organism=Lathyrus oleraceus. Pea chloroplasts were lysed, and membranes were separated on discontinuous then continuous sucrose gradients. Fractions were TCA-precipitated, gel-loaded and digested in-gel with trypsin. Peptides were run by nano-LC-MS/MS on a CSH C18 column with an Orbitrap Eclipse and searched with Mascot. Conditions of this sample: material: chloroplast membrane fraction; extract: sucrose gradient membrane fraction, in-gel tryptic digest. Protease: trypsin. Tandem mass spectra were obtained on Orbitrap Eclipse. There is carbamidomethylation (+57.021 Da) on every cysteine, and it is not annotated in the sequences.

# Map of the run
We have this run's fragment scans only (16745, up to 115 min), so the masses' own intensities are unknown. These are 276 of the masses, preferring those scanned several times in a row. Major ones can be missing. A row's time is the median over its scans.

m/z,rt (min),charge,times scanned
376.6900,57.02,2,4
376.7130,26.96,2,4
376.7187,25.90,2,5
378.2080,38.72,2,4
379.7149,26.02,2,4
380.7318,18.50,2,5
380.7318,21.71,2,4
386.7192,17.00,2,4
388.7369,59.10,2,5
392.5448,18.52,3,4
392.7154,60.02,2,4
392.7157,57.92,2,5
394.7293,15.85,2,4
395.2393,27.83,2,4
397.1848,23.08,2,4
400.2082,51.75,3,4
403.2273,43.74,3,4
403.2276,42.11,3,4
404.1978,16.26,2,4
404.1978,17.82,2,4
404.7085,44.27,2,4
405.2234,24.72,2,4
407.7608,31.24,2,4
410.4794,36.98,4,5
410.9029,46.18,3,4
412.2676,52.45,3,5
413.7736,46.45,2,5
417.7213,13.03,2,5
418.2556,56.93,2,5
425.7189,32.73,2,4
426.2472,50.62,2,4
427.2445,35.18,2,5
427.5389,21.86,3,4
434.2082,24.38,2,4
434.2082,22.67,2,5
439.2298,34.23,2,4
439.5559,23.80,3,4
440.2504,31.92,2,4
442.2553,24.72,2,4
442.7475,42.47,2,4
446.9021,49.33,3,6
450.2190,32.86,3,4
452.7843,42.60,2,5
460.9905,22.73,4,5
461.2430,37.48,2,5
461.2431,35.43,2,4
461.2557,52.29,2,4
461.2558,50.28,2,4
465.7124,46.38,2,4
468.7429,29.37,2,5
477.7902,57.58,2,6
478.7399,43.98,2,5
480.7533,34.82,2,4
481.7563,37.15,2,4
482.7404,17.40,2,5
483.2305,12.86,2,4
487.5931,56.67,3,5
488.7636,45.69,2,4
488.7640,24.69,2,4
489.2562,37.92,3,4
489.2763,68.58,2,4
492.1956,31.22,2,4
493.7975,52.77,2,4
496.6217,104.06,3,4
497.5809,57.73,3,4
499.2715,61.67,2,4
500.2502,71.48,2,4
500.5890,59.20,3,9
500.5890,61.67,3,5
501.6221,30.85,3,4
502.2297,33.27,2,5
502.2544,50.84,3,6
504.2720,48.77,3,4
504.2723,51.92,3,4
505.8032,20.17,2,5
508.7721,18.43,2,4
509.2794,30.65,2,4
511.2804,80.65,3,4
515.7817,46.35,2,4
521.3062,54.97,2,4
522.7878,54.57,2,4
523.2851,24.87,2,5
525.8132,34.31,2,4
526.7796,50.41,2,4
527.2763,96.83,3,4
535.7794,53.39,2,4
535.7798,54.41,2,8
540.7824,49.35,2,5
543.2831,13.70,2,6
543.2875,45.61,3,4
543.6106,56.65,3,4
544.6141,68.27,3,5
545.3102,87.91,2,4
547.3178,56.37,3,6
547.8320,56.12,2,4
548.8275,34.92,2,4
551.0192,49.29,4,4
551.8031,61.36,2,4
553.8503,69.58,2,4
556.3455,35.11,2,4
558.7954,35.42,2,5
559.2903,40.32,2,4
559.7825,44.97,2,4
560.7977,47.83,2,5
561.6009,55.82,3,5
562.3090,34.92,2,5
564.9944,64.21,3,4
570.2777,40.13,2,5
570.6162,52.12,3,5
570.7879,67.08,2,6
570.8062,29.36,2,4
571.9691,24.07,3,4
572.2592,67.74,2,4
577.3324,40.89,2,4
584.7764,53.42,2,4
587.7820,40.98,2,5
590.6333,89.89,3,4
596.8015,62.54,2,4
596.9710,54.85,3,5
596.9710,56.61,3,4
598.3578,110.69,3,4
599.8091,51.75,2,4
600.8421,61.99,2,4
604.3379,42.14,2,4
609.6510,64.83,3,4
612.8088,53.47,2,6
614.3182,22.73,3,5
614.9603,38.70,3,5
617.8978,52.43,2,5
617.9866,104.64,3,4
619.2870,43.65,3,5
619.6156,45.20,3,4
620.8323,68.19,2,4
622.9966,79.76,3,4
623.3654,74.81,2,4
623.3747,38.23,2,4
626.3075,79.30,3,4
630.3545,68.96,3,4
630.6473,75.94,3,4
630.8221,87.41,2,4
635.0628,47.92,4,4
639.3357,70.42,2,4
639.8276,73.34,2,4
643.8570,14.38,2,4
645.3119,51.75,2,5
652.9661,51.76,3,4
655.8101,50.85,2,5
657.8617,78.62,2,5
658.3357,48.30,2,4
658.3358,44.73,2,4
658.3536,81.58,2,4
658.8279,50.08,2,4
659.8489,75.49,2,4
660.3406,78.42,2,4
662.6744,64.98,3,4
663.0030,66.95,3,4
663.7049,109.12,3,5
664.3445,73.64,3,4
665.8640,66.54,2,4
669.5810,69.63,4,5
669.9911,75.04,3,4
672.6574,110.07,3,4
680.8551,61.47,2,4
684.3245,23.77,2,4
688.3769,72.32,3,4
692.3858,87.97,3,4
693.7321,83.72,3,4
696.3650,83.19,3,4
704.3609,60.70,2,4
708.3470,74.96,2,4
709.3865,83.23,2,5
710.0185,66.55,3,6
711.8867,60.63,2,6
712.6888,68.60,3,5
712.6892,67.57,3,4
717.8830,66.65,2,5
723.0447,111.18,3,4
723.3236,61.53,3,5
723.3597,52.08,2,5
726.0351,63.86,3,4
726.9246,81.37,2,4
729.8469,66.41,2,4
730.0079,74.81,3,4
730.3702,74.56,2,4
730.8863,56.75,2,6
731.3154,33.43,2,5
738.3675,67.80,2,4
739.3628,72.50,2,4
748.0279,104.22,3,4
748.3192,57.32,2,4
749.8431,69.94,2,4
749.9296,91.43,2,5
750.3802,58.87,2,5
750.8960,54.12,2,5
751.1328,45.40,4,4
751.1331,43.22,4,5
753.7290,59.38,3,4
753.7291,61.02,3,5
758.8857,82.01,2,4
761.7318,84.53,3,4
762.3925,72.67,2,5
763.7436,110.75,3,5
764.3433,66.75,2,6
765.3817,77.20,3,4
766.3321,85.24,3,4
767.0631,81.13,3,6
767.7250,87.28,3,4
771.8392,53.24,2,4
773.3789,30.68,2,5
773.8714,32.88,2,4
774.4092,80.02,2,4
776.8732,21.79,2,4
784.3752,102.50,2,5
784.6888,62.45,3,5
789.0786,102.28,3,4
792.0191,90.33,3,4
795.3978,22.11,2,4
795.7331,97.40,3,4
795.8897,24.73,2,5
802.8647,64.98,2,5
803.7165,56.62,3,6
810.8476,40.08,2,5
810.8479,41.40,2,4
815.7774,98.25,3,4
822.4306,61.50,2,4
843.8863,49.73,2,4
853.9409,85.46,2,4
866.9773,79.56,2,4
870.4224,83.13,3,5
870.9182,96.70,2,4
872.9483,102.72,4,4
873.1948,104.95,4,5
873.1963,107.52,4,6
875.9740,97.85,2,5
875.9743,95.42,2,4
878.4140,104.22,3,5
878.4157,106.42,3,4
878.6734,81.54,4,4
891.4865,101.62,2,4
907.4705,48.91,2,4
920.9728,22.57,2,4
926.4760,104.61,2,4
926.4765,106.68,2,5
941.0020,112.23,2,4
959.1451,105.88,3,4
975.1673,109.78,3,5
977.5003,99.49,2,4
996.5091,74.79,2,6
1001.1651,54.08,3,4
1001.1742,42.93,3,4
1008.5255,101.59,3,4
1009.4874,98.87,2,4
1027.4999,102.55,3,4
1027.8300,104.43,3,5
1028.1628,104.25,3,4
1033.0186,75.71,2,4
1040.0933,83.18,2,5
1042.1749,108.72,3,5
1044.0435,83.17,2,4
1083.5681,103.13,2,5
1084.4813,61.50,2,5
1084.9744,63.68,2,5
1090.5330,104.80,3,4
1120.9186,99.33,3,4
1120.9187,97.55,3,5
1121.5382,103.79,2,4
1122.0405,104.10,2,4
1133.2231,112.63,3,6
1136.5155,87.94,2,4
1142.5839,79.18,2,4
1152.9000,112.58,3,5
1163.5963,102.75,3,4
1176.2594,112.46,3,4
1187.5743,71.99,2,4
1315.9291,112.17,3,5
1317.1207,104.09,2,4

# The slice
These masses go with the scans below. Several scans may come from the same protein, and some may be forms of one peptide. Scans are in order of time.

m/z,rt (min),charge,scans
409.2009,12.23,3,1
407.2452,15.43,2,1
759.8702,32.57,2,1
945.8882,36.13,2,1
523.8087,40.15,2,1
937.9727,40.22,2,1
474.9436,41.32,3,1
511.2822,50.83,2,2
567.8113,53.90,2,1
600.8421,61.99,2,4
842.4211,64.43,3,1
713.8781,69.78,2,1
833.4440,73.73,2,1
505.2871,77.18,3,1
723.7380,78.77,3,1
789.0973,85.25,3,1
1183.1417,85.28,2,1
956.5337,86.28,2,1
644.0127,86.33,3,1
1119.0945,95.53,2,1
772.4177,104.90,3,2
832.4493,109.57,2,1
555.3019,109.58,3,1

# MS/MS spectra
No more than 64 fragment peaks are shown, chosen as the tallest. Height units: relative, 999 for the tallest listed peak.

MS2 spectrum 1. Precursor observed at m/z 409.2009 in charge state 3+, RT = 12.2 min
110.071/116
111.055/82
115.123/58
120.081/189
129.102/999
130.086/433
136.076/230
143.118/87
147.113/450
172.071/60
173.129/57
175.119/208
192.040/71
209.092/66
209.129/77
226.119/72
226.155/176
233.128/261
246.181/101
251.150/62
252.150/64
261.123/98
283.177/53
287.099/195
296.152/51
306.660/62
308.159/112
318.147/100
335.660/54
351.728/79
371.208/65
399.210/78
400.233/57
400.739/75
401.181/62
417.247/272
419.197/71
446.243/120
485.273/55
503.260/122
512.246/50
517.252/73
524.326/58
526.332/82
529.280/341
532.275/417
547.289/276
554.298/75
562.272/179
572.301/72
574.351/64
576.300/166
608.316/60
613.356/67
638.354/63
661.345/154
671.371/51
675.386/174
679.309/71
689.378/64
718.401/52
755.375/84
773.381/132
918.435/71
Ion assignments: {"y1+ +K": 147.113, "y2+ +V": 246.181, "y4+ +GN": 417.247, "y4++": 209.129, "y5+ +D": 532.275, "y6+ +M(ox)": 679.309, "y8++ +GT": 419.197, "b2+ +KP": 226.155, "b4+ +YG": 446.243, "b5+ +T": 547.289, "y1-H2O+": 129.102, "y1-NH3+": 130.086, "y8-CH4SO+": 773.381, "b3-H2O+": 371.208, "b5-H2O+": 529.280, "int. DGN": 287.099, "int. PYG": 318.147, "imm(Y)": 136.076}
Suggested sequence: KPYGTM(ox)DGNVK (confidence 99%)
From: Cytochrome P450 monooxygenase 37 (KIW84_044339, A0A9D5AVA3)

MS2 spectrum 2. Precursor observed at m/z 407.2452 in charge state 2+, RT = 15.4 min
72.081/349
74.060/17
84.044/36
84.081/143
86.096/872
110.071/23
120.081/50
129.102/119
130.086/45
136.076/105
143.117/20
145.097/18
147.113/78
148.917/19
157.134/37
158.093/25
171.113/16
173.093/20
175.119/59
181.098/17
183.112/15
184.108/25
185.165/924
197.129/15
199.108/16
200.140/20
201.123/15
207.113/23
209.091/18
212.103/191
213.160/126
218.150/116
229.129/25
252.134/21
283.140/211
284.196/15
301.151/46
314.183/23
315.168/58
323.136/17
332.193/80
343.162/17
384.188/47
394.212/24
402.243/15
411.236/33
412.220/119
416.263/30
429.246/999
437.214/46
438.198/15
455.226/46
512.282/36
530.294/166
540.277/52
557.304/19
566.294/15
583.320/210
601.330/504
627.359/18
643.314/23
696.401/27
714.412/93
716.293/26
Ion assignments: {"y1+ +K": 147.113, "y2+ +A": 218.150, "y3+ +N": 332.193, "y4+ +P": 429.246, "y5+ +T": 530.294, "y6+ +A": 601.330, "y7+ +I": 714.412, "b2+ +VI": 213.160, "b3+ +A": 284.196, "y1-H2O+": 129.102, "y1-NH3+": 130.086, "y2-H2O+": 200.140, "y2-NH3+": 201.123, "y3-H2O+": 314.183, "y3-NH3+": 315.168, "y4-H2O+": 411.236, "y4-NH3+": 412.220, "y5-H2O+": 512.282, "y6-H2O+": 583.320, "y7-H2O+": 696.401, "a2+": 185.165, "int. AT-CO": 145.097, "int. TP-CO": 171.113, "int. AT": 173.093, "int. TP-H2O": 181.098, "int. PN-CO": 184.108, "int. TP": 199.108, "int. PN": 212.103, "int. PNA": 283.140, "int. ATPN": 384.188, "imm(V)": 72.081, "imm(T)": 74.060, "imm(K-NH3)": 84.081, "imm(L/I)": 86.096}
Suggested sequence: VIATPNAK (confidence 99%)
From: Metallo-beta-lactamase domain-containing protein (KIW84_022515, A0A9D4YF41)

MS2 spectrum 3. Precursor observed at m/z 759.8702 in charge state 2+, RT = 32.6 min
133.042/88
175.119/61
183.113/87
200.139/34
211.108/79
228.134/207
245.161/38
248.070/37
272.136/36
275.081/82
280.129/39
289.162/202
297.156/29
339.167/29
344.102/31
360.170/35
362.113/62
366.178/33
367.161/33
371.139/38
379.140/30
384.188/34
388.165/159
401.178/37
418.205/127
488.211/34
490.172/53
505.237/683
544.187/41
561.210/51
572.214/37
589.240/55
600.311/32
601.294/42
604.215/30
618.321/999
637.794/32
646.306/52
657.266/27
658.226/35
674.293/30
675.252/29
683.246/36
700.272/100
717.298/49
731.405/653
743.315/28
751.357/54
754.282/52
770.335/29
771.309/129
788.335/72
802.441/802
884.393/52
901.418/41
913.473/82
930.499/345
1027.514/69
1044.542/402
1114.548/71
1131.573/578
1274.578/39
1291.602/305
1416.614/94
Ion assignments: {"y1+ +R": 175.119, "y2+ +N": 289.162, "y3+ +E": 418.205, "y4+ +S": 505.237, "y5+ +L": 618.321, "y6+ +I": 731.405, "y7+ +A": 802.441, "y8+ +Q": 930.499, "y9+ +N": 1044.542, "y10+ +S": 1131.573, "y11+ +C": 1291.602, "y11++": 646.306, "b2+ +LN": 228.134, "b3+ +C": 388.165, "b5+ +SN": 589.240, "b6+ +Q": 717.298, "b7+ +A": 788.335, "b8+ +I": 901.418, "y2-NH3+": 272.136, "y3-NH3+": 401.178, "y4-NH3+": 488.211, "y5-H2O+": 600.311, "y5-NH3+": 601.294, "y8-NH3+": 913.473, "y9-NH3+": 1027.514, "y10-NH3+": 1114.548, "y11-NH3+": 1274.578, "y11-NH3++": 637.794, "b2-NH3+": 211.108, "b3-NH3+": 371.139, "b5-NH3+": 572.214, "b6-NH3+": 700.272, "b7-NH3+": 771.309, "b8-NH3+": 884.393, "a2+": 200.139, "a3+": 360.170, "prec-NH3++": 751.357, "int. CS": 248.070, "int. NC": 275.081, "int. NCS-H2O": 344.102, "int. NCS": 362.113, "int. CSNQ": 490.172, "imm(C(cam))": 133.042}
Suggested sequence: LNCSNQAILSENR (confidence 99%)
From: Cytochrome P450 monooxygenase 37 (KIW84_044339, A0A9D5AVA3)

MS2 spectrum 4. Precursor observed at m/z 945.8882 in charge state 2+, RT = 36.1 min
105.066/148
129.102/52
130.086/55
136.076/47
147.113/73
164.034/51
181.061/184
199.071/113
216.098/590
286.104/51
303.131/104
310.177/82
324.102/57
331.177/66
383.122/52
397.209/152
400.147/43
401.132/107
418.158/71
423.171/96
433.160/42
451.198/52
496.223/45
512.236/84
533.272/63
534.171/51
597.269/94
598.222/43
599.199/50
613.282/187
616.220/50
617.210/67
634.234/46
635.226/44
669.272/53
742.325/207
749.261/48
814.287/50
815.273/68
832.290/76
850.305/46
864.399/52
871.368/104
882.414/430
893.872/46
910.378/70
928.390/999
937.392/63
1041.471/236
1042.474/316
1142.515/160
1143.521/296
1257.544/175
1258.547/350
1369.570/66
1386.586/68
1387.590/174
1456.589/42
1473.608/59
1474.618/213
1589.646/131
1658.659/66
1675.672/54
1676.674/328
Ion assignments: {"y1+ +K": 147.113, "y2+ +Y": 310.177, "y3+ +S": 397.209, "y4+ +D": 512.236, "y5+ +T": 613.282, "y6+ +E": 742.325, "y7+ +E": 871.368, "y8+ +G": 928.390, "y9+ +I": 1041.471, "y10+ +T": 1142.515, "y11+ +D": 1257.544, "y12+ +E": 1386.586, "y13+ +S": 1473.608, "y15+ +SD": 1675.672, "b2+ +SQ": 216.098, "b3+ +S": 303.131, "b4+ +D": 418.158, "b6+ +SE": 634.234, "b7+ +D": 749.261, "b8+ +T": 850.305, "y1-H2O+": 129.102, "y1-NH3+": 130.086, "y8-H2O+": 910.378, "y12-NH3+": 1369.570, "y13-NH3+": 1456.589, "y15-NH3+": 1658.659, "y16-NH3++": 893.872, "b2-NH3+": 199.071, "b3-NH3+": 286.104, "b4-H2O+": 400.147, "b4-NH3+": 401.132, "b6-H2O+": 616.220, "b6-NH3+": 617.210, "b8-H2O+": 832.290, "int. SEDT": 433.160, "imm(Y)": 136.076}
Suggested sequence: SQSDSEDTIGEETDSYK (confidence 99%)
From: Protein NDH-DEPENDENT CYCLIC ELECTRON FLOW 5 (KIW84_012380, A0A9D5GW80)

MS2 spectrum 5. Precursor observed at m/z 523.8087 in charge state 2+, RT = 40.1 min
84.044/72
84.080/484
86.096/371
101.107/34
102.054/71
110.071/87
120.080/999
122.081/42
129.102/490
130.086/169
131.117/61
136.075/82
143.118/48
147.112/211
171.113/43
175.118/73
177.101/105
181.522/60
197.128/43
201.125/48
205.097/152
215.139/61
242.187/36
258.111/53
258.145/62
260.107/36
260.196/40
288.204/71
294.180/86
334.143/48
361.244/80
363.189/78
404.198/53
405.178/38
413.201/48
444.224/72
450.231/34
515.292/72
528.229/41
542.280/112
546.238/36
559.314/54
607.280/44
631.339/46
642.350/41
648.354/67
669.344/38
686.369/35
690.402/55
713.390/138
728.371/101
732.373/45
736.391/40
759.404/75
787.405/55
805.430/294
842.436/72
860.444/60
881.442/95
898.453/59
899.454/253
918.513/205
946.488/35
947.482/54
Ion assignments: {"y1+ +K": 147.112, "y2+ +I": 260.196, "y3+ +T": 361.244, "y6+ +LTD": 690.402, "y7+ +D": 805.430, "y8+ +L": 918.513, "b2+ +KL": 242.187, "b6+": 686.369, "y1-H2O+": 129.102, "y1-NH3+": 130.086, "y5-H2O+": 559.314, "b6-NH3+": 669.344, "a1+": 101.107, "prec-NH3++": 515.292, "imm(K-NH3)": 84.080, "imm(L/I)": 86.096}
Suggested sequence: KLDLTDTIK (confidence 99%)
From: Protein ACTIVITY OF BC1 COMPLEX KINASE 1 (KIW84_060889, A0A9D4W2N7)

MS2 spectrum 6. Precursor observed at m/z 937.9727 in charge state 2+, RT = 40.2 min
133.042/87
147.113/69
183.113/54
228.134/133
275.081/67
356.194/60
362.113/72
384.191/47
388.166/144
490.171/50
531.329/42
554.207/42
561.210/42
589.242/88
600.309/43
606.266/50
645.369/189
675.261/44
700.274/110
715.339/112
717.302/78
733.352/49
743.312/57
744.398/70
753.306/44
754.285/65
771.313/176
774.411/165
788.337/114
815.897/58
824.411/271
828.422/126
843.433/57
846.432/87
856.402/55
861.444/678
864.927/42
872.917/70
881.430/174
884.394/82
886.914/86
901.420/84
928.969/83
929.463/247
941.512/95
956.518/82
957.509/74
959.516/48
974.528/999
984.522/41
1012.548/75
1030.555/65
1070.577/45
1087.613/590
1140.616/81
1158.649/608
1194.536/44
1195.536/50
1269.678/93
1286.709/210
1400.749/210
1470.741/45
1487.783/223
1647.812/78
Compared with scan 3, the neutral mass is about 356.21 Da heavier. The peaks in common include that scan's b2+, b3+, b5+, b6+, b7+ and b8+. Shifted by that mass: scan 3's y1+ to 531.329 (y4+ here), y2+ to 645.369 (y5+ here), y3+ to 774.411 (y6+ here), y4+ to 861.444 (y7+ here), y5+ to 974.528 (y8+ here).
Ion assignments: {"y1+ +K": 147.113, "y4+ +RLD": 531.329, "y5+ +N": 645.369, "y6+ +E": 774.411, "y7+ +S": 861.444, "y8+ +L": 974.528, "y9+ +I": 1087.613, "y10+ +A": 1158.649, "y11+ +Q": 1286.709, "y12+ +N": 1400.749, "y13+ +S": 1487.783, "y13++": 744.398, "y14+ +C": 1647.812, "y14++": 824.411, "y15++ +N": 881.430, "b2+ +LN": 228.134, "b3+ +C": 388.166, "b5+ +SN": 589.242, "b6+ +Q": 717.302, "b7+ +A": 788.337, "b8+ +I": 901.420, "b15++": 864.927, "y7-H2O+": 843.433, "y8-H2O+": 956.518, "y8-NH3+": 957.509, "y9-NH3+": 1070.577, "y11-NH3+": 1269.678, "y14-NH3++": 815.897, "y15-NH3++": 872.917, "b6-NH3+": 700.274, "b7-NH3+": 771.313, "b8-NH3+": 884.394, "b15-NH3++": 856.402, "prec-H2O++": 928.969, "prec-NH3++": 929.463, "int. NC": 275.081, "int. NCS": 362.113, "int. CSNQ": 490.171, "imm(C(cam))": 133.042}
Suggested sequence: LNCSNQAILSENRLDK (confidence 99%)
From: Cytochrome P450 monooxygenase 37 (KIW84_044339, A0A9D5AVA3)

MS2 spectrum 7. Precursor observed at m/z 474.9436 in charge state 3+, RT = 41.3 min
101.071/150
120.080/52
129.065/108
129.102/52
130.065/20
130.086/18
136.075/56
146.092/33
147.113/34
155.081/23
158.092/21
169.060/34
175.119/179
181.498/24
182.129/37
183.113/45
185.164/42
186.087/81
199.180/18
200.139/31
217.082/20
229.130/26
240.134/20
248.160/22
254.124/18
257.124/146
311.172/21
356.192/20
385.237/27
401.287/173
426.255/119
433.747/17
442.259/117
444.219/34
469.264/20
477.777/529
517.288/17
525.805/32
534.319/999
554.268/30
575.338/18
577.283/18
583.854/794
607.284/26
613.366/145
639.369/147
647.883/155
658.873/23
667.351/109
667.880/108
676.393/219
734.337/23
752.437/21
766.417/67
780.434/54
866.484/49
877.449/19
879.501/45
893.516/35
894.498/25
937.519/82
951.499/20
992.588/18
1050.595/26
Ion assignments: {"y1+ +R": 175.119, "y3+ +II": 401.287, "y5+ +PD": 613.366, "y6++ +R": 385.237, "y7++ +N": 442.259, "y8++ +A": 477.777, "y9++ +L": 534.319, "y10++ +V": 583.854, "y11++ +Q": 647.883, "y12++ +G": 676.393, "b2+ +AG": 129.065, "b3+ +Q": 257.124, "b4+ +V": 356.192, "y1-NH3+": 158.092, "y6-NH3+": 752.437, "y7-NH3+": 866.484, "y7-NH3++": 433.747, "y8-NH3+": 937.519, "y9-NH3+": 1050.595, "y9-NH3++": 525.805, "y10-NH3++": 575.338, "y11-NH3++": 639.369, "y12-NH3++": 667.880, "a2+": 101.071, "a3+": 229.130, "prec-NH3+++": 469.264, "int. GQ": 186.087}
Suggested sequence: AGQVLANRPDIIR (confidence 99%)
From: Protein ACTIVITY OF BC1 COMPLEX KINASE 1 (KIW84_060889, A0A9D4W2N7)

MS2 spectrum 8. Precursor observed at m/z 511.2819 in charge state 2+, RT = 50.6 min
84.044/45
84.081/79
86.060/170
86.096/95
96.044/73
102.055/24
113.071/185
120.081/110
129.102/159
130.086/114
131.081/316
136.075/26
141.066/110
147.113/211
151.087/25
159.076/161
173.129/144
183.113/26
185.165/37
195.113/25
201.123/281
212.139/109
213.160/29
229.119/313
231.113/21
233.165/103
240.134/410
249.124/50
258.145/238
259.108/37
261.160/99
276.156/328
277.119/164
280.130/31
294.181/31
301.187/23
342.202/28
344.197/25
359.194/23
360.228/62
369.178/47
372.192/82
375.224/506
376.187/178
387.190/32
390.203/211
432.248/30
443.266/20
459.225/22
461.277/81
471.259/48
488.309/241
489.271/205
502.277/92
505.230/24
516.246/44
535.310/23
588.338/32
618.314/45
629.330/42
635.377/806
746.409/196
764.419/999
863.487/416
Ion assignments: {"y1+ +K": 147.113, "y2+ +E": 276.156, "y3+ +V": 375.224, "y4+ +I": 488.309, "y5+ +F": 635.377, "y6+ +E": 764.419, "y7+ +V": 863.487, "y7++": 432.248, "b2+ +GT": 159.076, "b3+ +V": 258.145, "b4+ +E": 387.190, "b7+ +FIV": 746.409, "y1-H2O+": 129.102, "y1-NH3+": 130.086, "b2-H2O+": 141.066, "b3-H2O+": 240.134, "b4-H2O+": 369.178, "b5-H2O+": 516.246, "b6-H2O+": 629.330, "a2+": 131.081, "a4+": 359.194, "prec-H2O++": 502.277, "int. TV-CO": 173.129, "int. TV-H2O": 183.113, "int. IV-CO": 185.165, "int. TV": 201.123, "int. IV": 213.160, "int. VE": 229.119, "int. FI-CO": 233.165, "int. EF-CO": 249.124, "int. EF-H2O": 259.108, "int. FI": 261.160, "int. EF": 277.119, "int. IVE": 342.202, "int. FIV": 360.228, "int. EFI-H2O": 372.192, "int. VEF": 376.187, "int. EFI": 390.203, "int. VEFI": 489.271, "imm(E-H2O)": 84.044, "imm(K-NH3)": 84.081, "imm(L/I)": 86.096, "imm(E)": 102.055, "imm(F)": 120.081}
Suggested sequence: GTVEFIVEK (confidence 99%)
From: Cytochrome P450 monooxygenase 37 (KIW84_044339, A0A9D5AVA3)

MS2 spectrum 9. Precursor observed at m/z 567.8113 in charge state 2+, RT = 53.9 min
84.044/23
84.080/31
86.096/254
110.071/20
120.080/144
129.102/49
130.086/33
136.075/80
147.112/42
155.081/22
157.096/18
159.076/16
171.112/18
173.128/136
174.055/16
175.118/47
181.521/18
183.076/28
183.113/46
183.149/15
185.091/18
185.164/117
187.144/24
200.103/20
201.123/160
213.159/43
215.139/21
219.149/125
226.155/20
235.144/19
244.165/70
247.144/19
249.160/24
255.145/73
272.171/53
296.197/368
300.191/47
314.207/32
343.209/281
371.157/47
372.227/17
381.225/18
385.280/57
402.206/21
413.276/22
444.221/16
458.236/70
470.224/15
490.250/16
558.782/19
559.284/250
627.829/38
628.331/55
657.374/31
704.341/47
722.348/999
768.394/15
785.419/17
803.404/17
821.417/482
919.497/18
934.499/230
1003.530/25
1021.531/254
Ion assignments: {"y1+ +R": 175.118, "y2+ +P": 272.171, "y3+ +A": 343.209, "y4+ +D": 458.236, "y5+ +T": 559.284, "y6+ +Y": 722.348, "y7+ +V": 821.417, "y8+ +L": 934.499, "y9+ +S": 1021.531, "b2+ +IS": 201.123, "b3+ +L": 314.207, "b4+ +V": 413.276, "y2-NH3+": 255.145, "y6-H2O+": 704.341, "y7-H2O+": 803.404, "y7-H2O++": 402.206, "y9-H2O+": 1003.530, "b2-H2O+": 183.113, "b3-H2O+": 296.197, "a2+": 173.128, "a4+": 385.280, "int. LV-CO": 185.164, "int. LV": 213.159, "int. SLV": 300.191, "imm(L/I)": 86.096, "imm(Y)": 136.075}
Suggested sequence: ISLVYTDAPR (confidence 99%)
From: Protein NDH-DEPENDENT CYCLIC ELECTRON FLOW 5 (KIW84_012380, A0A9D5GW80)

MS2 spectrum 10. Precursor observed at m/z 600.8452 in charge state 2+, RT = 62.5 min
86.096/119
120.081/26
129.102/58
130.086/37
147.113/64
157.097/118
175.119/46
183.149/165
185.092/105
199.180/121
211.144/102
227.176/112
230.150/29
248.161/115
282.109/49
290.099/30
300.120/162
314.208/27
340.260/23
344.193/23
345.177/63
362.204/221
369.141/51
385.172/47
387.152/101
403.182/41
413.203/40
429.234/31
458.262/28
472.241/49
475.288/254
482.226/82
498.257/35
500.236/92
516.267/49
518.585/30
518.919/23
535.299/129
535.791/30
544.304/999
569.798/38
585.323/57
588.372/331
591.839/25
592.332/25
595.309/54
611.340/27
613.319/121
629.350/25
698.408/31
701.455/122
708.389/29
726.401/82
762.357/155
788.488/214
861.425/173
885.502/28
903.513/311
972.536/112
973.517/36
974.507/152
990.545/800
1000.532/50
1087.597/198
Ion assignments: {"y1+ +K": 147.113, "y2+ +T": 248.161, "y3+ +N": 362.204, "y4+ +L": 475.288, "y5+ +L": 588.372, "y6+ +I": 701.455, "y7+ +S": 788.488, "y8+ +D": 903.513, "y9+ +S": 990.545, "y10+ +P": 1087.597, "y10++": 544.304, "b2+ +LP": 211.144, "b4+ +SD": 413.203, "b5+ +S": 500.236, "b6+ +I": 613.319, "b7+ +L": 726.401, "y1-H2O+": 129.102, "y1-NH3+": 130.086, "y2-H2O+": 230.150, "y3-H2O+": 344.193, "y3-NH3+": 345.177, "y4-NH3+": 458.262, "y8-H2O+": 885.502, "y9-H2O+": 972.536, "y9-NH3+": 973.517, "y10-H2O++": 535.299, "y10-NH3++": 535.791, "b5-H2O+": 482.226, "b6-H2O+": 595.309, "b7-H2O+": 708.389, "a2+": 183.149, "a5+": 472.241, "a6+": 585.323, "a7+": 698.408, "prec-H2O++": 591.839, "prec-NH3++": 592.332, "int. PS-CO": 157.097, "int. PS": 185.092, "int. PSD-H2O": 282.109, "int. SDS": 290.099, "int. PSD": 300.120, "int. SIL": 314.208, "int. PSDS": 387.152, "int. SDSI": 403.182, "int. DSIL": 429.234, "imm(L/I)": 86.096}
Suggested sequence: LPSDSILLNTK (confidence 99%)
From: Amine oxidase domain-containing protein (KIW84_015059, A0A9D5BPR0)
Apparently also in the isolation window: LLIVCQEGLR (2+, m/z 600.84): y1+ 175.119, b2+ 227.176, b3+ 340.260, y6+ 762.357, y7+ 861.425, y8+ 974.507

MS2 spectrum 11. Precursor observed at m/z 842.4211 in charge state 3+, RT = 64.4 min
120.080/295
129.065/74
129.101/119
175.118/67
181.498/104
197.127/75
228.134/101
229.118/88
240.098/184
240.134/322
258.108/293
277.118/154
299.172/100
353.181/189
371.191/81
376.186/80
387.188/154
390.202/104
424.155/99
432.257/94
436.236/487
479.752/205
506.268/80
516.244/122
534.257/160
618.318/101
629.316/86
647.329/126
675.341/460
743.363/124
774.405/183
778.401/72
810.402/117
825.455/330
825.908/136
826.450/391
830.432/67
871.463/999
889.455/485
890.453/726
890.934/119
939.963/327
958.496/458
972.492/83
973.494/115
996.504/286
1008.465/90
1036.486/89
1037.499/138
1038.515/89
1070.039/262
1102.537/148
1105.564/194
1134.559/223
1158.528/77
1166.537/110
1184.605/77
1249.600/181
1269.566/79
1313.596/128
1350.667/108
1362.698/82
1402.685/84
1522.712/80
Ion assignments: {"y3+ +ERK": 432.257, "y5+ +GE": 618.318, "y6+ +G": 675.341, "y7+ +V": 774.405, "y8+ +P": 871.463, "y8++": 436.236, "y9+ +S": 958.496, "y9++": 479.752, "y10+ +F": 1105.564, "y13+ +GST": 1350.667, "y15+ +GD": 1522.712, "y16++ +K": 825.908, "y18++ +VE": 939.963, "y19++ +I": 996.504, "y20++ +F": 1070.039, "y21++ +E": 1134.559, "b4+": 387.188, "b5+ +F": 534.257, "y1-H2O+": 129.101, "b3-H2O+": 240.134, "b5-H2O+": 516.244, "b14-H2O+": 1402.685, "int. PV": 197.127, "int. VE": 229.118, "int. EF": 277.118, "int. VEF": 376.186, "int. EFI": 390.202, "imm(F)": 120.080}
Suggested sequence: GTVEFIVEKGDGSTFSPVGGEERK (confidence 99%)
From: Cytochrome P450 monooxygenase 37 (KIW84_044339, A0A9D5AVA3)

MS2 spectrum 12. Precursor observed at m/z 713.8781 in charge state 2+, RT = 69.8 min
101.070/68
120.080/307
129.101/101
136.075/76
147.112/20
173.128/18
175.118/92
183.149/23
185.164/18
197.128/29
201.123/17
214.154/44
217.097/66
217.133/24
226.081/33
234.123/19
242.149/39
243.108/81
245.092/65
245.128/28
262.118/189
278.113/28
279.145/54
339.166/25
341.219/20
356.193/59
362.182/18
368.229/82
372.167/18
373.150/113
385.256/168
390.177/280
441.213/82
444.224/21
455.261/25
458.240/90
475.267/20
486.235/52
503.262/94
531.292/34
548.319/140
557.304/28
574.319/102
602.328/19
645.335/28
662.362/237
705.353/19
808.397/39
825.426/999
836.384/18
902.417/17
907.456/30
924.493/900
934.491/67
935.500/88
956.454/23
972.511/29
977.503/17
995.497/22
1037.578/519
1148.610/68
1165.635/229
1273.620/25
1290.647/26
Ion assignments: {"y1+ +R": 175.118, "y3+ +PI": 385.256, "y4+ +Y": 548.319, "y5+ +N": 662.362, "y6+ +Y": 825.426, "y7+ +V": 924.493, "y8+ +L": 1037.578, "y9+ +Q": 1165.635, "b2+ +FN": 262.118, "b3+ +Q": 390.177, "b4+ +L": 503.262, "b5+ +V": 602.328, "y3-NH3+": 368.229, "y4-NH3+": 531.292, "y5-NH3+": 645.335, "y6-NH3+": 808.397, "y9-NH3+": 1148.610, "b2-NH3+": 245.092, "b3-H2O+": 372.167, "b3-NH3+": 373.150, "b4-NH3+": 486.235, "a2+": 234.123, "a3+": 362.182, "a4+": 475.267, "int. QL-CO": 214.154, "int. QL": 242.149, "int. NQ": 243.108, "int. YN": 278.113, "int. QLV": 341.219, "int. NQL": 356.193, "int. NQLV": 455.261, "imm(Q)": 101.070, "imm(F)": 120.080, "imm(Y)": 136.075}
Suggested sequence: FNQLVYNYPIR (confidence 99%)
From: Protein ACTIVITY OF BC1 COMPLEX KINASE 1 (KIW84_060889, A0A9D4W2N7)

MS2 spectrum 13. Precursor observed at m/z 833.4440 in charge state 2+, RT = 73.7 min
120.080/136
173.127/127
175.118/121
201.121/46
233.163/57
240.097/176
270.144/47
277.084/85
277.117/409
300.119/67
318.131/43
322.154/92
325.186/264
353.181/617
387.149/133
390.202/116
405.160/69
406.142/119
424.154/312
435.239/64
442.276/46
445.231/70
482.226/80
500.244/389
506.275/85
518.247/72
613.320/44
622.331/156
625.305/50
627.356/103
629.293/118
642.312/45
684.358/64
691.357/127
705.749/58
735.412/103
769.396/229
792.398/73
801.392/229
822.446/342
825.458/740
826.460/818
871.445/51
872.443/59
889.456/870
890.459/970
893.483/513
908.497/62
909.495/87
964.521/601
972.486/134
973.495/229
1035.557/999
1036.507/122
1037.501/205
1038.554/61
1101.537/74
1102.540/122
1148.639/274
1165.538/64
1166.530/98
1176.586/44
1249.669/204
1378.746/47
Ion assignments: {"y1+ +R": 175.118, "y5+": 622.331, "y6+ +L": 735.412, "y7+ +S": 822.446, "y8+ +A": 893.483, "y9+ +A": 964.521, "y10+ +A": 1035.557, "y11+ +I": 1148.639, "y13+ +ET": 1378.746, "b2+ +IS": 201.121, "b5+ +SET": 518.247, "b3-H2O+": 270.144, "b6-H2O+": 613.320, "b7-H2O+": 684.358, "a2+": 173.127, "int. SET-H2O": 300.119, "int. SET": 318.131, "int. SSET": 405.160}
Suggested sequence: ISSETIAAASLGQVYR (confidence 99%)
From: Protein ACTIVITY OF BC1 COMPLEX KINASE 1 (KIW84_060889, A0A9D4W2N7)
Apparently also in the isolation window: EQIFEMPTGGAAIM(ox)R (2+, m/z 833.90): y2+ 322.154, y3+ 435.239, y4+ 506.275, y7+ 691.357, y8+ 792.398, y9+ 889.456

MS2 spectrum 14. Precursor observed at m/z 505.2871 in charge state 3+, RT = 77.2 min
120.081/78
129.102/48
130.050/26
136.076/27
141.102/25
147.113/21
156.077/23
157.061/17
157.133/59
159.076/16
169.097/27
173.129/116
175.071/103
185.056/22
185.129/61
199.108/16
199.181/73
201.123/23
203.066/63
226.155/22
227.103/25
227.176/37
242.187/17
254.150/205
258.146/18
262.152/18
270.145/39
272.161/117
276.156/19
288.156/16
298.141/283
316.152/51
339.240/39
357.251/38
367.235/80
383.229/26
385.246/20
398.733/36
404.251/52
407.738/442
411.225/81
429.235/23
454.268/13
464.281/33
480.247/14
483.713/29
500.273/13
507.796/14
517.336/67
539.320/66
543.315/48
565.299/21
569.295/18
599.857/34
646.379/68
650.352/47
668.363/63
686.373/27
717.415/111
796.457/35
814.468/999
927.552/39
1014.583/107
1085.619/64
Ion assignments: {"y1+ +K": 147.113, "y2+ +E": 276.156, "y3+ +K": 404.251, "y4+ +L": 517.336, "y5+ +E": 646.379, "y6+ +A": 717.415, "y7+ +P": 814.468, "y7++": 407.738, "y8+ +I": 927.552, "y8++": 464.281, "y9+ +S": 1014.583, "y9++": 507.796, "y10+ +A": 1085.619, "y10++": 543.315, "y11++ +L": 599.857, "b2+ +DS": 203.066, "b3+ +I": 316.152, "b4+ +L": 429.235, "b5+ +A": 500.273, "y1-H2O+": 129.102, "y2-H2O+": 258.146, "y7-H2O+": 796.457, "y7-H2O++": 398.733, "b2-H2O+": 185.056, "b3-H2O+": 298.141, "b4-H2O+": 411.225, "b6-H2O+": 569.295, "a2+": 175.071, "a3+": 288.156, "int. PA-CO": 141.102, "int. LA-CO": 157.133, "int. AS": 159.076, "int. PA": 169.097, "int. SI-CO": 173.129, "int. LA": 185.129, "int. IL-CO": 199.181, "int. SI": 201.123, "int. IL": 227.176, "int. LK": 242.187, "int. LAS-H2O": 254.150, "int. LAS": 272.161, "int. SILA": 385.246, "int. PAELK": 539.320, "int. PAELKE": 668.363}
Suggested sequence: DSILASIPAELKEK (confidence 99%)
From: Cytochrome P450 monooxygenase 37 (KIW84_044339, A0A9D5AVA3)

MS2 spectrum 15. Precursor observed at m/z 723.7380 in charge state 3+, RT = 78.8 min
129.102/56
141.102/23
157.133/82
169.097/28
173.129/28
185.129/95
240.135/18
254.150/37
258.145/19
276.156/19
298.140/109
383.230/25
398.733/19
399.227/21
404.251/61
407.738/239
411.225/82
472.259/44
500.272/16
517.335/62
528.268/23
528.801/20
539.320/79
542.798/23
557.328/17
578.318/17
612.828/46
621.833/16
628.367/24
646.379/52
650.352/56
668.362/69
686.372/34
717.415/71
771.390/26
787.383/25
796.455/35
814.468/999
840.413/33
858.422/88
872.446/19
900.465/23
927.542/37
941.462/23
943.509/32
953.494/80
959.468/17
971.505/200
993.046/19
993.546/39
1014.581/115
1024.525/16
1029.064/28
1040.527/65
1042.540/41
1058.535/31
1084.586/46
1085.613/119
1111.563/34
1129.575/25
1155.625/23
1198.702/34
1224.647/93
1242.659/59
Relative to scan 14, this peptide measures about 655.35 Da heavier. Shared peaks include scan 14's y3+, y4+, y5+, y6+, y7+, y7++, y9+ and y10+. Moved by the same mass: that scan's b2+ to 858.422 (b8+ here), b3+ to 971.505 (b9+ here), b4+ to 1084.586 (b10+ here), b5+ to 1155.625 (b11+ here).
Ion assignments: {"y2+ +EK": 276.156, "y3+ +K": 404.251, "y4+ +L": 517.335, "y5+ +E": 646.379, "y6+ +A": 717.415, "y7+ +P": 814.468, "y7++": 407.738, "y9+ +SI": 1014.581, "y10+ +A": 1085.613, "y11+ +L": 1198.702, "y17++": 943.509, "y18++ +V": 993.046, "b2+ +IA": 185.129, "b4+ +VD": 399.227, "b5+ +E": 528.268, "b7+ +KD": 771.390, "b8+ +S": 858.422, "b9+ +I": 971.505, "b10+ +L": 1084.586, "b10++": 542.798, "b11+ +A": 1155.625, "b11++": 578.318, "b12+ +S": 1242.659, "b12++": 621.833, "y1-H2O+": 129.102, "y2-H2O+": 258.145, "y5-H2O+": 628.367, "y7-H2O+": 796.455, "y7-H2O++": 398.733, "b8-H2O+": 840.413, "b9-H2O+": 953.494, "b12-H2O+": 1224.647, "b12-H2O++": 612.828, "a2+": 157.133, "a5+": 500.272, "int. PA-CO": 141.102, "int. PA": 169.097, "int. PAE": 298.140, "int. IPAE": 411.225, "int. PAELK": 539.320, "int. PAELKE": 668.362, "y18++ isotope": 993.546}
Suggested sequence: IAVDEKDSILASIPAELKEK (confidence 99%)
From: Cytochrome P450 monooxygenase 37 (KIW84_044339, A0A9D5AVA3)

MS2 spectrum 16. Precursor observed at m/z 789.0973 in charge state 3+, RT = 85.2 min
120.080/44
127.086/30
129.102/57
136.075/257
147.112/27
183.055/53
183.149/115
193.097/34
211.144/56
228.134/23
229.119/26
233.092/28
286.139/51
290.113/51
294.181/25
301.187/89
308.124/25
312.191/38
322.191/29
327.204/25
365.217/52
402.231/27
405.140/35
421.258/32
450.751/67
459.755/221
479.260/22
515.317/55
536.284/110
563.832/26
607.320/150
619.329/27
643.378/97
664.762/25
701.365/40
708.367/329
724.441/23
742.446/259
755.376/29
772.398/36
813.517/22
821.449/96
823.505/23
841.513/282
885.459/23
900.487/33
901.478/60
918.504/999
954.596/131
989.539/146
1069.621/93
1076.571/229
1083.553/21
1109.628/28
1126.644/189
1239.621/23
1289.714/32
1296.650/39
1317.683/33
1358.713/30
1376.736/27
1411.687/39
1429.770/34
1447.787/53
Ion assignments: {"y1+ +K": 147.112, "y3+ +FA": 365.217, "y4+ +N": 479.260, "y5+ +G": 536.284, "y6+ +A": 607.320, "y7+ +T": 708.367, "y8+ +L": 821.449, "y9+ +P": 918.504, "y9++": 459.755, "y10+ +A": 989.539, "y11+ +S": 1076.571, "y12+ +Y": 1239.621, "y13+ +G": 1296.650, "y14+ +D": 1411.687, "b3+ +KTA": 301.187, "b4+ +T": 402.231, "b5+ +I": 515.317, "b6+ +Q": 643.378, "b6++": 322.191, "b7+ +V": 742.446, "b8+ +V": 841.513, "b8++": 421.258, "b9+ +I": 954.596, "b10+ +D": 1069.621, "b11+ +G": 1126.644, "b11++": 563.832, "b12+ +Y": 1289.714, "b13+ +S": 1376.736, "b14+ +A": 1447.787, "y1-H2O+": 129.102, "y9-H2O+": 900.487, "y9-NH3+": 901.478, "y9-H2O++": 450.751, "b7-H2O+": 724.441, "b8-H2O+": 823.505, "b11-NH3+": 1109.628, "b14-H2O+": 1429.770, "a8+": 813.517, "int. PL-CO": 183.149, "int. PL": 211.144, "int. QV": 228.134, "int. ID": 229.119, "int. IDG": 286.139, "int. GYS-H2O": 290.113, "int. PLT-H2O": 294.181, "int. GYS": 308.124, "int. PLT": 312.191, "int. QVV": 327.204, "imm(F)": 120.080, "imm(Y)": 136.075}
Suggested sequence: KTATIQVVIDGYSAPLTAGNFAK (confidence 99%)
From: Cytochrome P450 monooxygenase 37 (KIW84_044339, A0A9D5AVA3)

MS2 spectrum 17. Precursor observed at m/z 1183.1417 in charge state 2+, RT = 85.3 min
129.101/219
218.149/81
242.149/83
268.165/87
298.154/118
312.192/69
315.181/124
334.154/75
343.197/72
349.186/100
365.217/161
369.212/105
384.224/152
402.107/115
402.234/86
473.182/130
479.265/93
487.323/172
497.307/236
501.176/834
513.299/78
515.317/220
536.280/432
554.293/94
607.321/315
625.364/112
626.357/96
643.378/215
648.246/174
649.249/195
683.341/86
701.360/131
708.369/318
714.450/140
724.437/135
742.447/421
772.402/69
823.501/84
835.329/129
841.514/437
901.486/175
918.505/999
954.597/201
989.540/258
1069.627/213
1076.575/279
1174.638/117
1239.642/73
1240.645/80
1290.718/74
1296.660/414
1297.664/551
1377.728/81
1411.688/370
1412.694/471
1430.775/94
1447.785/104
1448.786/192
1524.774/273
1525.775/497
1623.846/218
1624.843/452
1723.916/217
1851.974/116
Same neutral mass as scan 16, in a different charge state and at about the same time. The peaks in common include that scan's y6+, y7+, y9+, y10+, y11+, y12+, y13+ and y14+.
Ion assignments: {"y2+ +AK": 218.149, "y3+ +F": 365.217, "y4+ +N": 479.265, "y5+ +G": 536.280, "y6+ +A": 607.321, "y7+ +T": 708.369, "y9+ +PL": 918.505, "y10+ +A": 989.540, "y11+ +S": 1076.575, "y12+ +Y": 1239.642, "y13+ +G": 1296.660, "y14+ +D": 1411.688, "y15+ +I": 1524.774, "y16+ +V": 1623.846, "b4+": 402.234, "b5+ +I": 515.317, "b6+ +Q": 643.378, "b7+ +V": 742.447, "b8+ +V": 841.514, "b9+ +I": 954.597, "b10+ +D": 1069.627, "b14+": 1447.785, "y1-H2O+": 129.101, "y9-NH3+": 901.486, "b4-H2O+": 384.224, "b5-H2O+": 497.307, "b6-H2O+": 625.364, "b6-NH3+": 626.357, "b7-H2O+": 724.437, "b8-H2O+": 823.501, "a5+": 487.323, "a7+": 714.450, "prec-NH3++": 1174.638, "int. IQ": 242.149, "int. PLT": 312.192, "int. TIQ": 343.197, "int. SAPL": 369.212, "int. PLTAGN": 554.293, "y12+ isotope": 1240.645, "y13+ isotope": 1297.664, "y14+ isotope": 1412.694, "y15+ isotope": 1525.775}
Suggested sequence: KTATIQVVIDGYSAPLTAGNFAK (confidence 99%)
From: Cytochrome P450 monooxygenase 37 (KIW84_044339, A0A9D5AVA3)

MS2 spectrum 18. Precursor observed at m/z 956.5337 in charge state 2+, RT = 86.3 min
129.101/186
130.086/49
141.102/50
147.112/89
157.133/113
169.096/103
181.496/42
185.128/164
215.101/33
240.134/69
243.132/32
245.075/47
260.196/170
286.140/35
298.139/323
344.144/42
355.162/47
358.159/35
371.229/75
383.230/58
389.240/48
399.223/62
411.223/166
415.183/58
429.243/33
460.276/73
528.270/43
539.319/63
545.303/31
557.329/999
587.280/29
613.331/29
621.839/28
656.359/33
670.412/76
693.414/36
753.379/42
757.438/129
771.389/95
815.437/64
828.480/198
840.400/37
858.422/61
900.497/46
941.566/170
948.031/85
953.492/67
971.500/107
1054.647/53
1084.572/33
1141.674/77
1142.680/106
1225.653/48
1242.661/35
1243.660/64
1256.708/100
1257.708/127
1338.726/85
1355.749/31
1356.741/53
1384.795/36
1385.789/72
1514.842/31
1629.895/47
Against scan 15, this peptide measures about 257.14 Da lighter. The peaks in common include scan 15's b4+, b5+, b7+, b8+, b9+, b10+, b12+ and b12++. Shifted by that mass: scan 15's y3+ to 147.112 (y1+ here), y4+ to 260.196 (y2+ here), y5+ to 389.240 (y3+ here), y6+ to 460.276 (y4+ here), y7+ to 557.329 (y5+ here).
Ion assignments: {"y1+ +K": 147.112, "y2+ +L": 260.196, "y3+ +E": 389.240, "y4+ +A": 460.276, "y5+ +P": 557.329, "y6+ +I": 670.412, "y7+ +S": 757.438, "y8+ +A": 828.480, "y9+ +L": 941.566, "y10+ +I": 1054.647, "y11+ +S": 1141.674, "y12+ +D": 1256.708, "y13+ +K": 1384.795, "b2+ +IA": 185.128, "b4+ +VD": 399.223, "b5+ +E": 528.270, "b6+ +K": 656.359, "b7+ +D": 771.389, "b8+ +S": 858.422, "b9+ +I": 971.500, "b10+ +L": 1084.572, "b12+ +AS": 1242.661, "b12++": 621.839, "b13+ +I": 1355.749, "y1-H2O+": 129.101, "y1-NH3+": 130.086, "y3-H2O+": 371.229, "y5-H2O+": 539.319, "b7-H2O+": 753.379, "b8-H2O+": 840.400, "b9-H2O+": 953.492, "b13-NH3+": 1338.726, "a2+": 157.133, "prec-NH3++": 948.031, "int. PA-CO": 141.102, "int. PA": 169.096, "int. VD": 215.101, "int. EL": 243.132, "int. DE": 245.075, "int. AVD": 286.140, "int. PAE": 298.139, "int. VDE": 344.144, "int. IPAE": 411.223, "int. AVDE": 415.183, "y11+ isotope": 1142.680, "y12+ isotope": 1257.708}
Suggested sequence: IAVDEKDSILASIPAELK (confidence 99%)
From: Cytochrome P450 monooxygenase 37 (KIW84_044339, A0A9D5AVA3)

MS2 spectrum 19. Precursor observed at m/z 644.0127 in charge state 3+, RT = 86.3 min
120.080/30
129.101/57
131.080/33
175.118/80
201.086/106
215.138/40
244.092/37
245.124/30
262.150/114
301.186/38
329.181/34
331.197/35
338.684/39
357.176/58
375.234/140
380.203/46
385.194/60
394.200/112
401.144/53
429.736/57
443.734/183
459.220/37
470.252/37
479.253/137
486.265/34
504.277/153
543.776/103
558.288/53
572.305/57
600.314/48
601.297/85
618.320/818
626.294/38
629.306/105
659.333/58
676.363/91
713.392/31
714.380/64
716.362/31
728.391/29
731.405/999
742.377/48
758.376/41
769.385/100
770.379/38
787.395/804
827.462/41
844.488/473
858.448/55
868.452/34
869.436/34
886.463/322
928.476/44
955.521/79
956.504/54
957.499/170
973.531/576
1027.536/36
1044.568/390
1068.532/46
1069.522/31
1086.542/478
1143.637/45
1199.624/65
Ion assignments: {"y1+ +R": 175.118, "y2+ +S": 262.150, "y3+ +I": 375.234, "y4+ +E": 504.277, "y5+ +N": 618.320, "y6+ +L": 731.405, "y7+ +I": 844.488, "y8+ +E": 973.531, "y9+ +A": 1044.568, "y10+ +V": 1143.637, "b4+": 329.181, "b6+ +KD": 572.305, "b7+ +S": 659.333, "b8+ +Q": 787.395, "b8++": 394.200, "b9+ +V": 886.463, "b9++": 443.734, "b10+ +A": 957.499, "b10++": 479.253, "b11+ +E": 1086.542, "b11++": 543.776, "b12+ +I": 1199.624, "b12++": 600.314, "y2-NH3+": 245.124, "y4-H2O+": 486.265, "y5-NH3+": 601.297, "y6-H2O+": 713.392, "y6-NH3+": 714.380, "y7-NH3+": 827.462, "y8-H2O+": 955.521, "y8-NH3+": 956.504, "y9-NH3+": 1027.536, "b8-H2O+": 769.385, "b8-H2O++": 385.194, "b9-H2O+": 868.452, "b9-NH3+": 869.436, "b10-H2O++": 470.252, "b11-H2O+": 1068.532, "b11-NH3+": 1069.522, "a2+": 131.080, "a4+": 301.186, "int. AE": 201.086, "int. NE": 244.092, "int. LNE": 357.176, "int. KDSQ": 459.220}
Suggested sequence: ASGLKDSQVAEILNEISR (confidence 99%)
From: Armadillo-like repeats domain-containing protein (KIW84_063209, A0A9D4W7Y8)

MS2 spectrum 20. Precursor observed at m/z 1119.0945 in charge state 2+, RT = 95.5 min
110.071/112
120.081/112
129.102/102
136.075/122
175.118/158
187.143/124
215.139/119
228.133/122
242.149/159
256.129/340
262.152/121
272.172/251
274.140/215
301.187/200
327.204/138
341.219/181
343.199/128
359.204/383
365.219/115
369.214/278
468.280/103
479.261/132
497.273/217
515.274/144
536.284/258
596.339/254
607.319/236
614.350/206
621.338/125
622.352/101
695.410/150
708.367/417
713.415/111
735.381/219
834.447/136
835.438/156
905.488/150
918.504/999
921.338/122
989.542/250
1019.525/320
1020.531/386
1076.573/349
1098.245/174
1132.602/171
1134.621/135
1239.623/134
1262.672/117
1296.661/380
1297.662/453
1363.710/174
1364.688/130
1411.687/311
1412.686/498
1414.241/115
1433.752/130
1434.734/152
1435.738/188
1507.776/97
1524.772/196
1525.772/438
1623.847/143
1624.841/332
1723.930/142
Against scan 17, this peptide measures about 128.09 Da lighter. Recurring here: that scan's y9+, y10+, y11+, y12+, y13+, y14+, y15+ and y16+. Shifted by that mass: that scan's b4+ to 274.140 (b3+ here), b7+ to 614.350 (b6+ here), b8+ to 713.415 (b7+ here).
Ion assignments: {"y3+ +FAK": 365.219, "y4+ +N": 479.261, "y5+ +G": 536.284, "y6+ +A": 607.319, "y7+ +T": 708.367, "y9+ +PL": 918.504, "y10+ +A": 989.542, "y11+ +S": 1076.573, "y12+ +Y": 1239.623, "y13+ +G": 1296.661, "y14+ +D": 1411.687, "y15+ +I": 1524.772, "y16+ +V": 1623.847, "b3+ +TAT": 274.140, "b6+ +IQV": 614.350, "b7+ +V": 713.415, "y1-H2O+": 129.102, "b3-H2O+": 256.129, "b4-H2O+": 369.214, "b5-H2O+": 497.273, "b6-H2O+": 596.339, "b7-H2O+": 695.410, "int. TI-CO": 187.143, "int. TI": 215.139, "int. QV": 228.133, "int. IQ": 242.149, "int. QVV": 327.204, "int. IQV": 341.219, "int. TIQ": 343.199, "imm(F)": 120.081, "imm(Y)": 136.075, "y13+ isotope": 1297.662, "y14+ isotope": 1412.686}
Suggested sequence: TATIQVVIDGYSAPLTAGNFAK (confidence 99%)
From: Cytochrome P450 monooxygenase 37 (KIW84_044339, A0A9D5AVA3)

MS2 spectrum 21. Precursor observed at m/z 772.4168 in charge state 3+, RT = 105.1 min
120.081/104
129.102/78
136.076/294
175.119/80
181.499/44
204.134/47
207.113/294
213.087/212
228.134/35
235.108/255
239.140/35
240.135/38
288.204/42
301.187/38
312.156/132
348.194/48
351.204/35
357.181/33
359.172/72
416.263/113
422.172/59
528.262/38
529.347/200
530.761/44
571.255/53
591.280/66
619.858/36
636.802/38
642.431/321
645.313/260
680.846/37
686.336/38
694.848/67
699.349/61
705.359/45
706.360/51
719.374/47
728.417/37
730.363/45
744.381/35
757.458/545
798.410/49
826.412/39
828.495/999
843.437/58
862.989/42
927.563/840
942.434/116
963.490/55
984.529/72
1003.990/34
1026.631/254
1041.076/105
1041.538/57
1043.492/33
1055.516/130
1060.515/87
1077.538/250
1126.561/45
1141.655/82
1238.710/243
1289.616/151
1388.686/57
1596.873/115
Ion assignments: {"y1+ +R": 175.119, "y2+ +L": 288.204, "y3+ +Q": 416.263, "y4+ +I": 529.347, "y5+ +L": 642.431, "y6+ +D": 757.458, "y7+ +A": 828.495, "y8+ +V": 927.563, "y9+ +V": 1026.631, "y10+ +D": 1141.655, "y11+ +P": 1238.710, "y11++": 619.858, "y14+ +PFN": 1596.873, "y15++ +K": 862.989, "y17++ +NE": 984.529, "y18++ +L": 1041.076, "b2+ +YA": 235.108, "b3+ +L": 348.194, "b5+ +NE": 591.280, "b6+ +K": 719.374, "b8+ +PF": 963.490, "b9+ +N": 1077.538, "b11+ +PD": 1289.616, "b11++": 645.313, "b12+ +V": 1388.686, "b12++": 694.848, "b13++ +V": 744.381, "b7-H2O+": 798.410, "b9-NH3+": 1060.515, "b9-NH3++": 530.761, "b11-NH3++": 636.802, "b12-NH3++": 686.336, "a2+": 207.113, "int. PD": 213.087, "int. LN": 228.134, "int. PDV": 312.156, "int. PFN": 359.172, "int. PFNPD": 571.255, "imm(F)": 120.081, "imm(Y)": 136.076}
Suggested sequence: YALNEKPFNPDVVADLIQLR (confidence 99%)
From: Armadillo-like repeats domain-containing protein (KIW84_063209, A0A9D4W7Y8)

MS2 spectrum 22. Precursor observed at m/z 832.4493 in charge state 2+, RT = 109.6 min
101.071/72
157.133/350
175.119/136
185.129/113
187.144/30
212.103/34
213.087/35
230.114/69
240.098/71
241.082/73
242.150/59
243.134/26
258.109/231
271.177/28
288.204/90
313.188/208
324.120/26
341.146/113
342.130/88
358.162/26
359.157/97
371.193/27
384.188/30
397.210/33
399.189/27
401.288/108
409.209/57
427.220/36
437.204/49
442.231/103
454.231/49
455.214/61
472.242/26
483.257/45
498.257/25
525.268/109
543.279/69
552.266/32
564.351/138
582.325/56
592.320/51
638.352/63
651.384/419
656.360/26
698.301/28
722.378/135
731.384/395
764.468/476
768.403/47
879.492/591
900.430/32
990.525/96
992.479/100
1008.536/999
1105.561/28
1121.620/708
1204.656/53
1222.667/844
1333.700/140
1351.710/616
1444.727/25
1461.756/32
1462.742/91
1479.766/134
Ion assignments: {"y1+ +R": 175.119, "y2+ +L": 288.204, "y3+ +L": 401.288, "y4+ +Y": 564.351, "y5+ +S": 651.384, "y6+ +I": 764.468, "y7+ +D": 879.492, "y8+ +E": 1008.536, "y9+ +L": 1121.620, "y10+ +T": 1222.667, "y11+ +E": 1351.710, "y12+ +Q": 1479.766, "b2+ +AI": 185.129, "b3+ +Q": 313.188, "b4+ +E": 442.231, "b5+ +T": 543.279, "b6+ +L": 656.360, "b8+ +ED": 900.430, "y2-NH3+": 271.177, "y8-H2O+": 990.525, "y10-H2O+": 1204.656, "y11-H2O+": 1333.700, "y12-H2O+": 1461.756, "y12-NH3+": 1462.742, "y12-H2O++": 731.384, "b5-H2O+": 525.268, "b6-H2O+": 638.352, "a2+": 157.133, "int. QE-CO": 230.114, "int. QE-H2O": 240.098, "int. IQ": 242.150, "int. LE": 243.134, "int. QE": 258.109, "int. QET-H2O": 341.146, "int. LED": 358.162, "int. QET": 359.157, "int. IQE": 371.193, "int. IQET": 472.242, "imm(Q)": 101.071}
Suggested sequence: AIQETLEDISYLLR (confidence 99%)
From: Cytochrome P450 monooxygenase 37 (KIW84_044339, A0A9D5AVA3)

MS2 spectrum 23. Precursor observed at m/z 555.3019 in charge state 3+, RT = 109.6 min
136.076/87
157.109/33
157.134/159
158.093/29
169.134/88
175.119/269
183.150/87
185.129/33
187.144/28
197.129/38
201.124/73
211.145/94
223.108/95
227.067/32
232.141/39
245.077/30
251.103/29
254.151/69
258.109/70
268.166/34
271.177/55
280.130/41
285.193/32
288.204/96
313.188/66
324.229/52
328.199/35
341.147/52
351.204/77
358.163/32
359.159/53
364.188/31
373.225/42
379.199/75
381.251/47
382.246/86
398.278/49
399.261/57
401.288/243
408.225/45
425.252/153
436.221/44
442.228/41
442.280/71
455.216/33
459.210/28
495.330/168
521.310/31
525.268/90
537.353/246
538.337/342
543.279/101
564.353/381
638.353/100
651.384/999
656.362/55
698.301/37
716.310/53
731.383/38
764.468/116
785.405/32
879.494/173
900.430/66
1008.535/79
Same neutral mass as scan 22, in a different charge state and at about the same time. Recurring here: scan 22's y1+, y2+, y3+, y4+, y5+, y6+, y7+ and y8+.
Ion assignments: {"y1+ +R": 175.119, "y2+ +L": 288.204, "y3+ +L": 401.288, "y4+ +Y": 564.353, "y5+ +S": 651.384, "y6+ +I": 764.468, "y7+ +D": 879.494, "y8+ +E": 1008.535, "b2+ +AI": 185.129, "b3+ +Q": 313.188, "b4+ +E": 442.228, "b5+ +T": 543.279, "b6+ +L": 656.362, "b7+ +E": 785.405, "b8+ +D": 900.430, "y1-H2O+": 157.109, "y1-NH3+": 158.093, "y2-NH3+": 271.177, "y12-H2O++": 731.383, "b5-H2O+": 525.268, "b6-H2O+": 638.353, "a2+": 157.134, "a3+": 285.193, "int. IS": 201.124, "int. SY-CO": 223.108, "int. ED-H2O": 227.067, "int. ED": 245.077, "int. SY": 251.103, "int. QE": 258.109, "int. QET-H2O": 341.147, "int. LED": 358.163, "int. QET": 359.159, "int. ISY": 364.188, "int. TLED": 459.210, "imm(Y)": 136.076}
Suggested sequence: AIQETLEDISYLLR (confidence 99%)
From: Cytochrome P450 monooxygenase 37 (KIW84_044339, A0A9D5AVA3)

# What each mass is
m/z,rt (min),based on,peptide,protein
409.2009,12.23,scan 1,KPYGTM(ox)DGNVK,Cytochrome P450 monooxygenase 37 (A0A9D5AVA3)
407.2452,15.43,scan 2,VIATPNAK,Metallo-beta-lactamase domain-containing protein (A0A9D4YF41)
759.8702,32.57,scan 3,LNCSNQAILSENR,Cytochrome P450 monooxygenase 37 (A0A9D5AVA3)
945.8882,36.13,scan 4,SQSDSEDTIGEETDSYK,Protein NDH-DEPENDENT CYCLIC ELECTRON FLOW 5 (A0A9D5GW80)
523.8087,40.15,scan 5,KLDLTDTIK,Protein ACTIVITY OF BC1 COMPLEX KINASE 1 (A0A9D4W2N7)
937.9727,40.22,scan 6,LNCSNQAILSENRLDK,Cytochrome P450 monooxygenase 37 (A0A9D5AVA3)
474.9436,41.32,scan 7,AGQVLANRPDIIR,Protein ACTIVITY OF BC1 COMPLEX KINASE 1 (A0A9D4W2N7)
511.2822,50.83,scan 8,GTVEFIVEK,Cytochrome P450 monooxygenase 37 (A0A9D5AVA3)
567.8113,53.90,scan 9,ISLVYTDAPR,Protein NDH-DEPENDENT CYCLIC ELECTRON FLOW 5 (A0A9D5GW80)
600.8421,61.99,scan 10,LPSDSILLNTK,Amine oxidase domain-containing protein (A0A9D5BPR0)
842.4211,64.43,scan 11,GTVEFIVEKGDGSTFSPVGGEERK,Cytochrome P450 monooxygenase 37 (A0A9D5AVA3)
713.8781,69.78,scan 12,FNQLVYNYPIR,Protein ACTIVITY OF BC1 COMPLEX KINASE 1 (A0A9D4W2N7)
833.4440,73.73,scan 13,ISSETIAAASLGQVYR,Protein ACTIVITY OF BC1 COMPLEX KINASE 1 (A0A9D4W2N7)
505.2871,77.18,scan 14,DSILASIPAELKEK,Cytochrome P450 monooxygenase 37 (A0A9D5AVA3)
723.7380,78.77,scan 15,IAVDEKDSILASIPAELKEK,Cytochrome P450 monooxygenase 37 (A0A9D5AVA3)
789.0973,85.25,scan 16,KTATIQVVIDGYSAPLTAGNFAK,Cytochrome P450 monooxygenase 37 (A0A9D5AVA3)
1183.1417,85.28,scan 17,KTATIQVVIDGYSAPLTAGNFAK,Cytochrome P450 monooxygenase 37 (A0A9D5AVA3)
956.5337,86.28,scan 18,IAVDEKDSILASIPAELK,Cytochrome P450 monooxygenase 37 (A0A9D5AVA3)
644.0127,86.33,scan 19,ASGLKDSQVAEILNEISR,Armadillo-like repeats domain-containing protein (A0A9D4W7Y8)
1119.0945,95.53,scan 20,TATIQVVIDGYSAPLTAGNFAK,Cytochrome P450 monooxygenase 37 (A0A9D5AVA3)
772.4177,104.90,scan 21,YALNEKPFNPDVVADLIQLR,Armadillo-like repeats domain-containing protein (A0A9D4W7Y8)
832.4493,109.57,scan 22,AIQETLEDISYLLR,Cytochrome P450 monooxygenase 37 (A0A9D5AVA3)
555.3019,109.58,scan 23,AIQETLEDISYLLR,Cytochrome P450 monooxygenase 37 (A0A9D5AVA3)

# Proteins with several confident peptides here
- Scans 1, 3, 6, 8, 11, 14, 15, 16, 17, 18, 20, 22 and 23: 11 peptides of Cytochrome P450 monooxygenase 37 (KIW84_044339, A0A9D5AVA3). These scans cover residues 121-134, 139-149, 154-173, 243-288 and 300-315 of its 436 residues.
- Scans 4 and 9: 2 peptides of Protein NDH-DEPENDENT CYCLIC ELECTRON FLOW 5 (KIW84_012380, A0A9D5GW80). These scans cover residues 288-304 and 310-319 of its 391 residues.
- Scans 5, 7, 12 and 13: 4 peptides of Protein ACTIVITY OF BC1 COMPLEX KINASE 1 (KIW84_060889, A0A9D4W2N7). These scans cover residues 150-162, 203-218, 461-471 and 574-582 of its 656 residues.
- Scans 19 and 21: 2 peptides of Armadillo-like repeats domain-containing protein (KIW84_063209, A0A9D4W7Y8). These scans cover residues 196-215 and 217-234 of its 330 residues.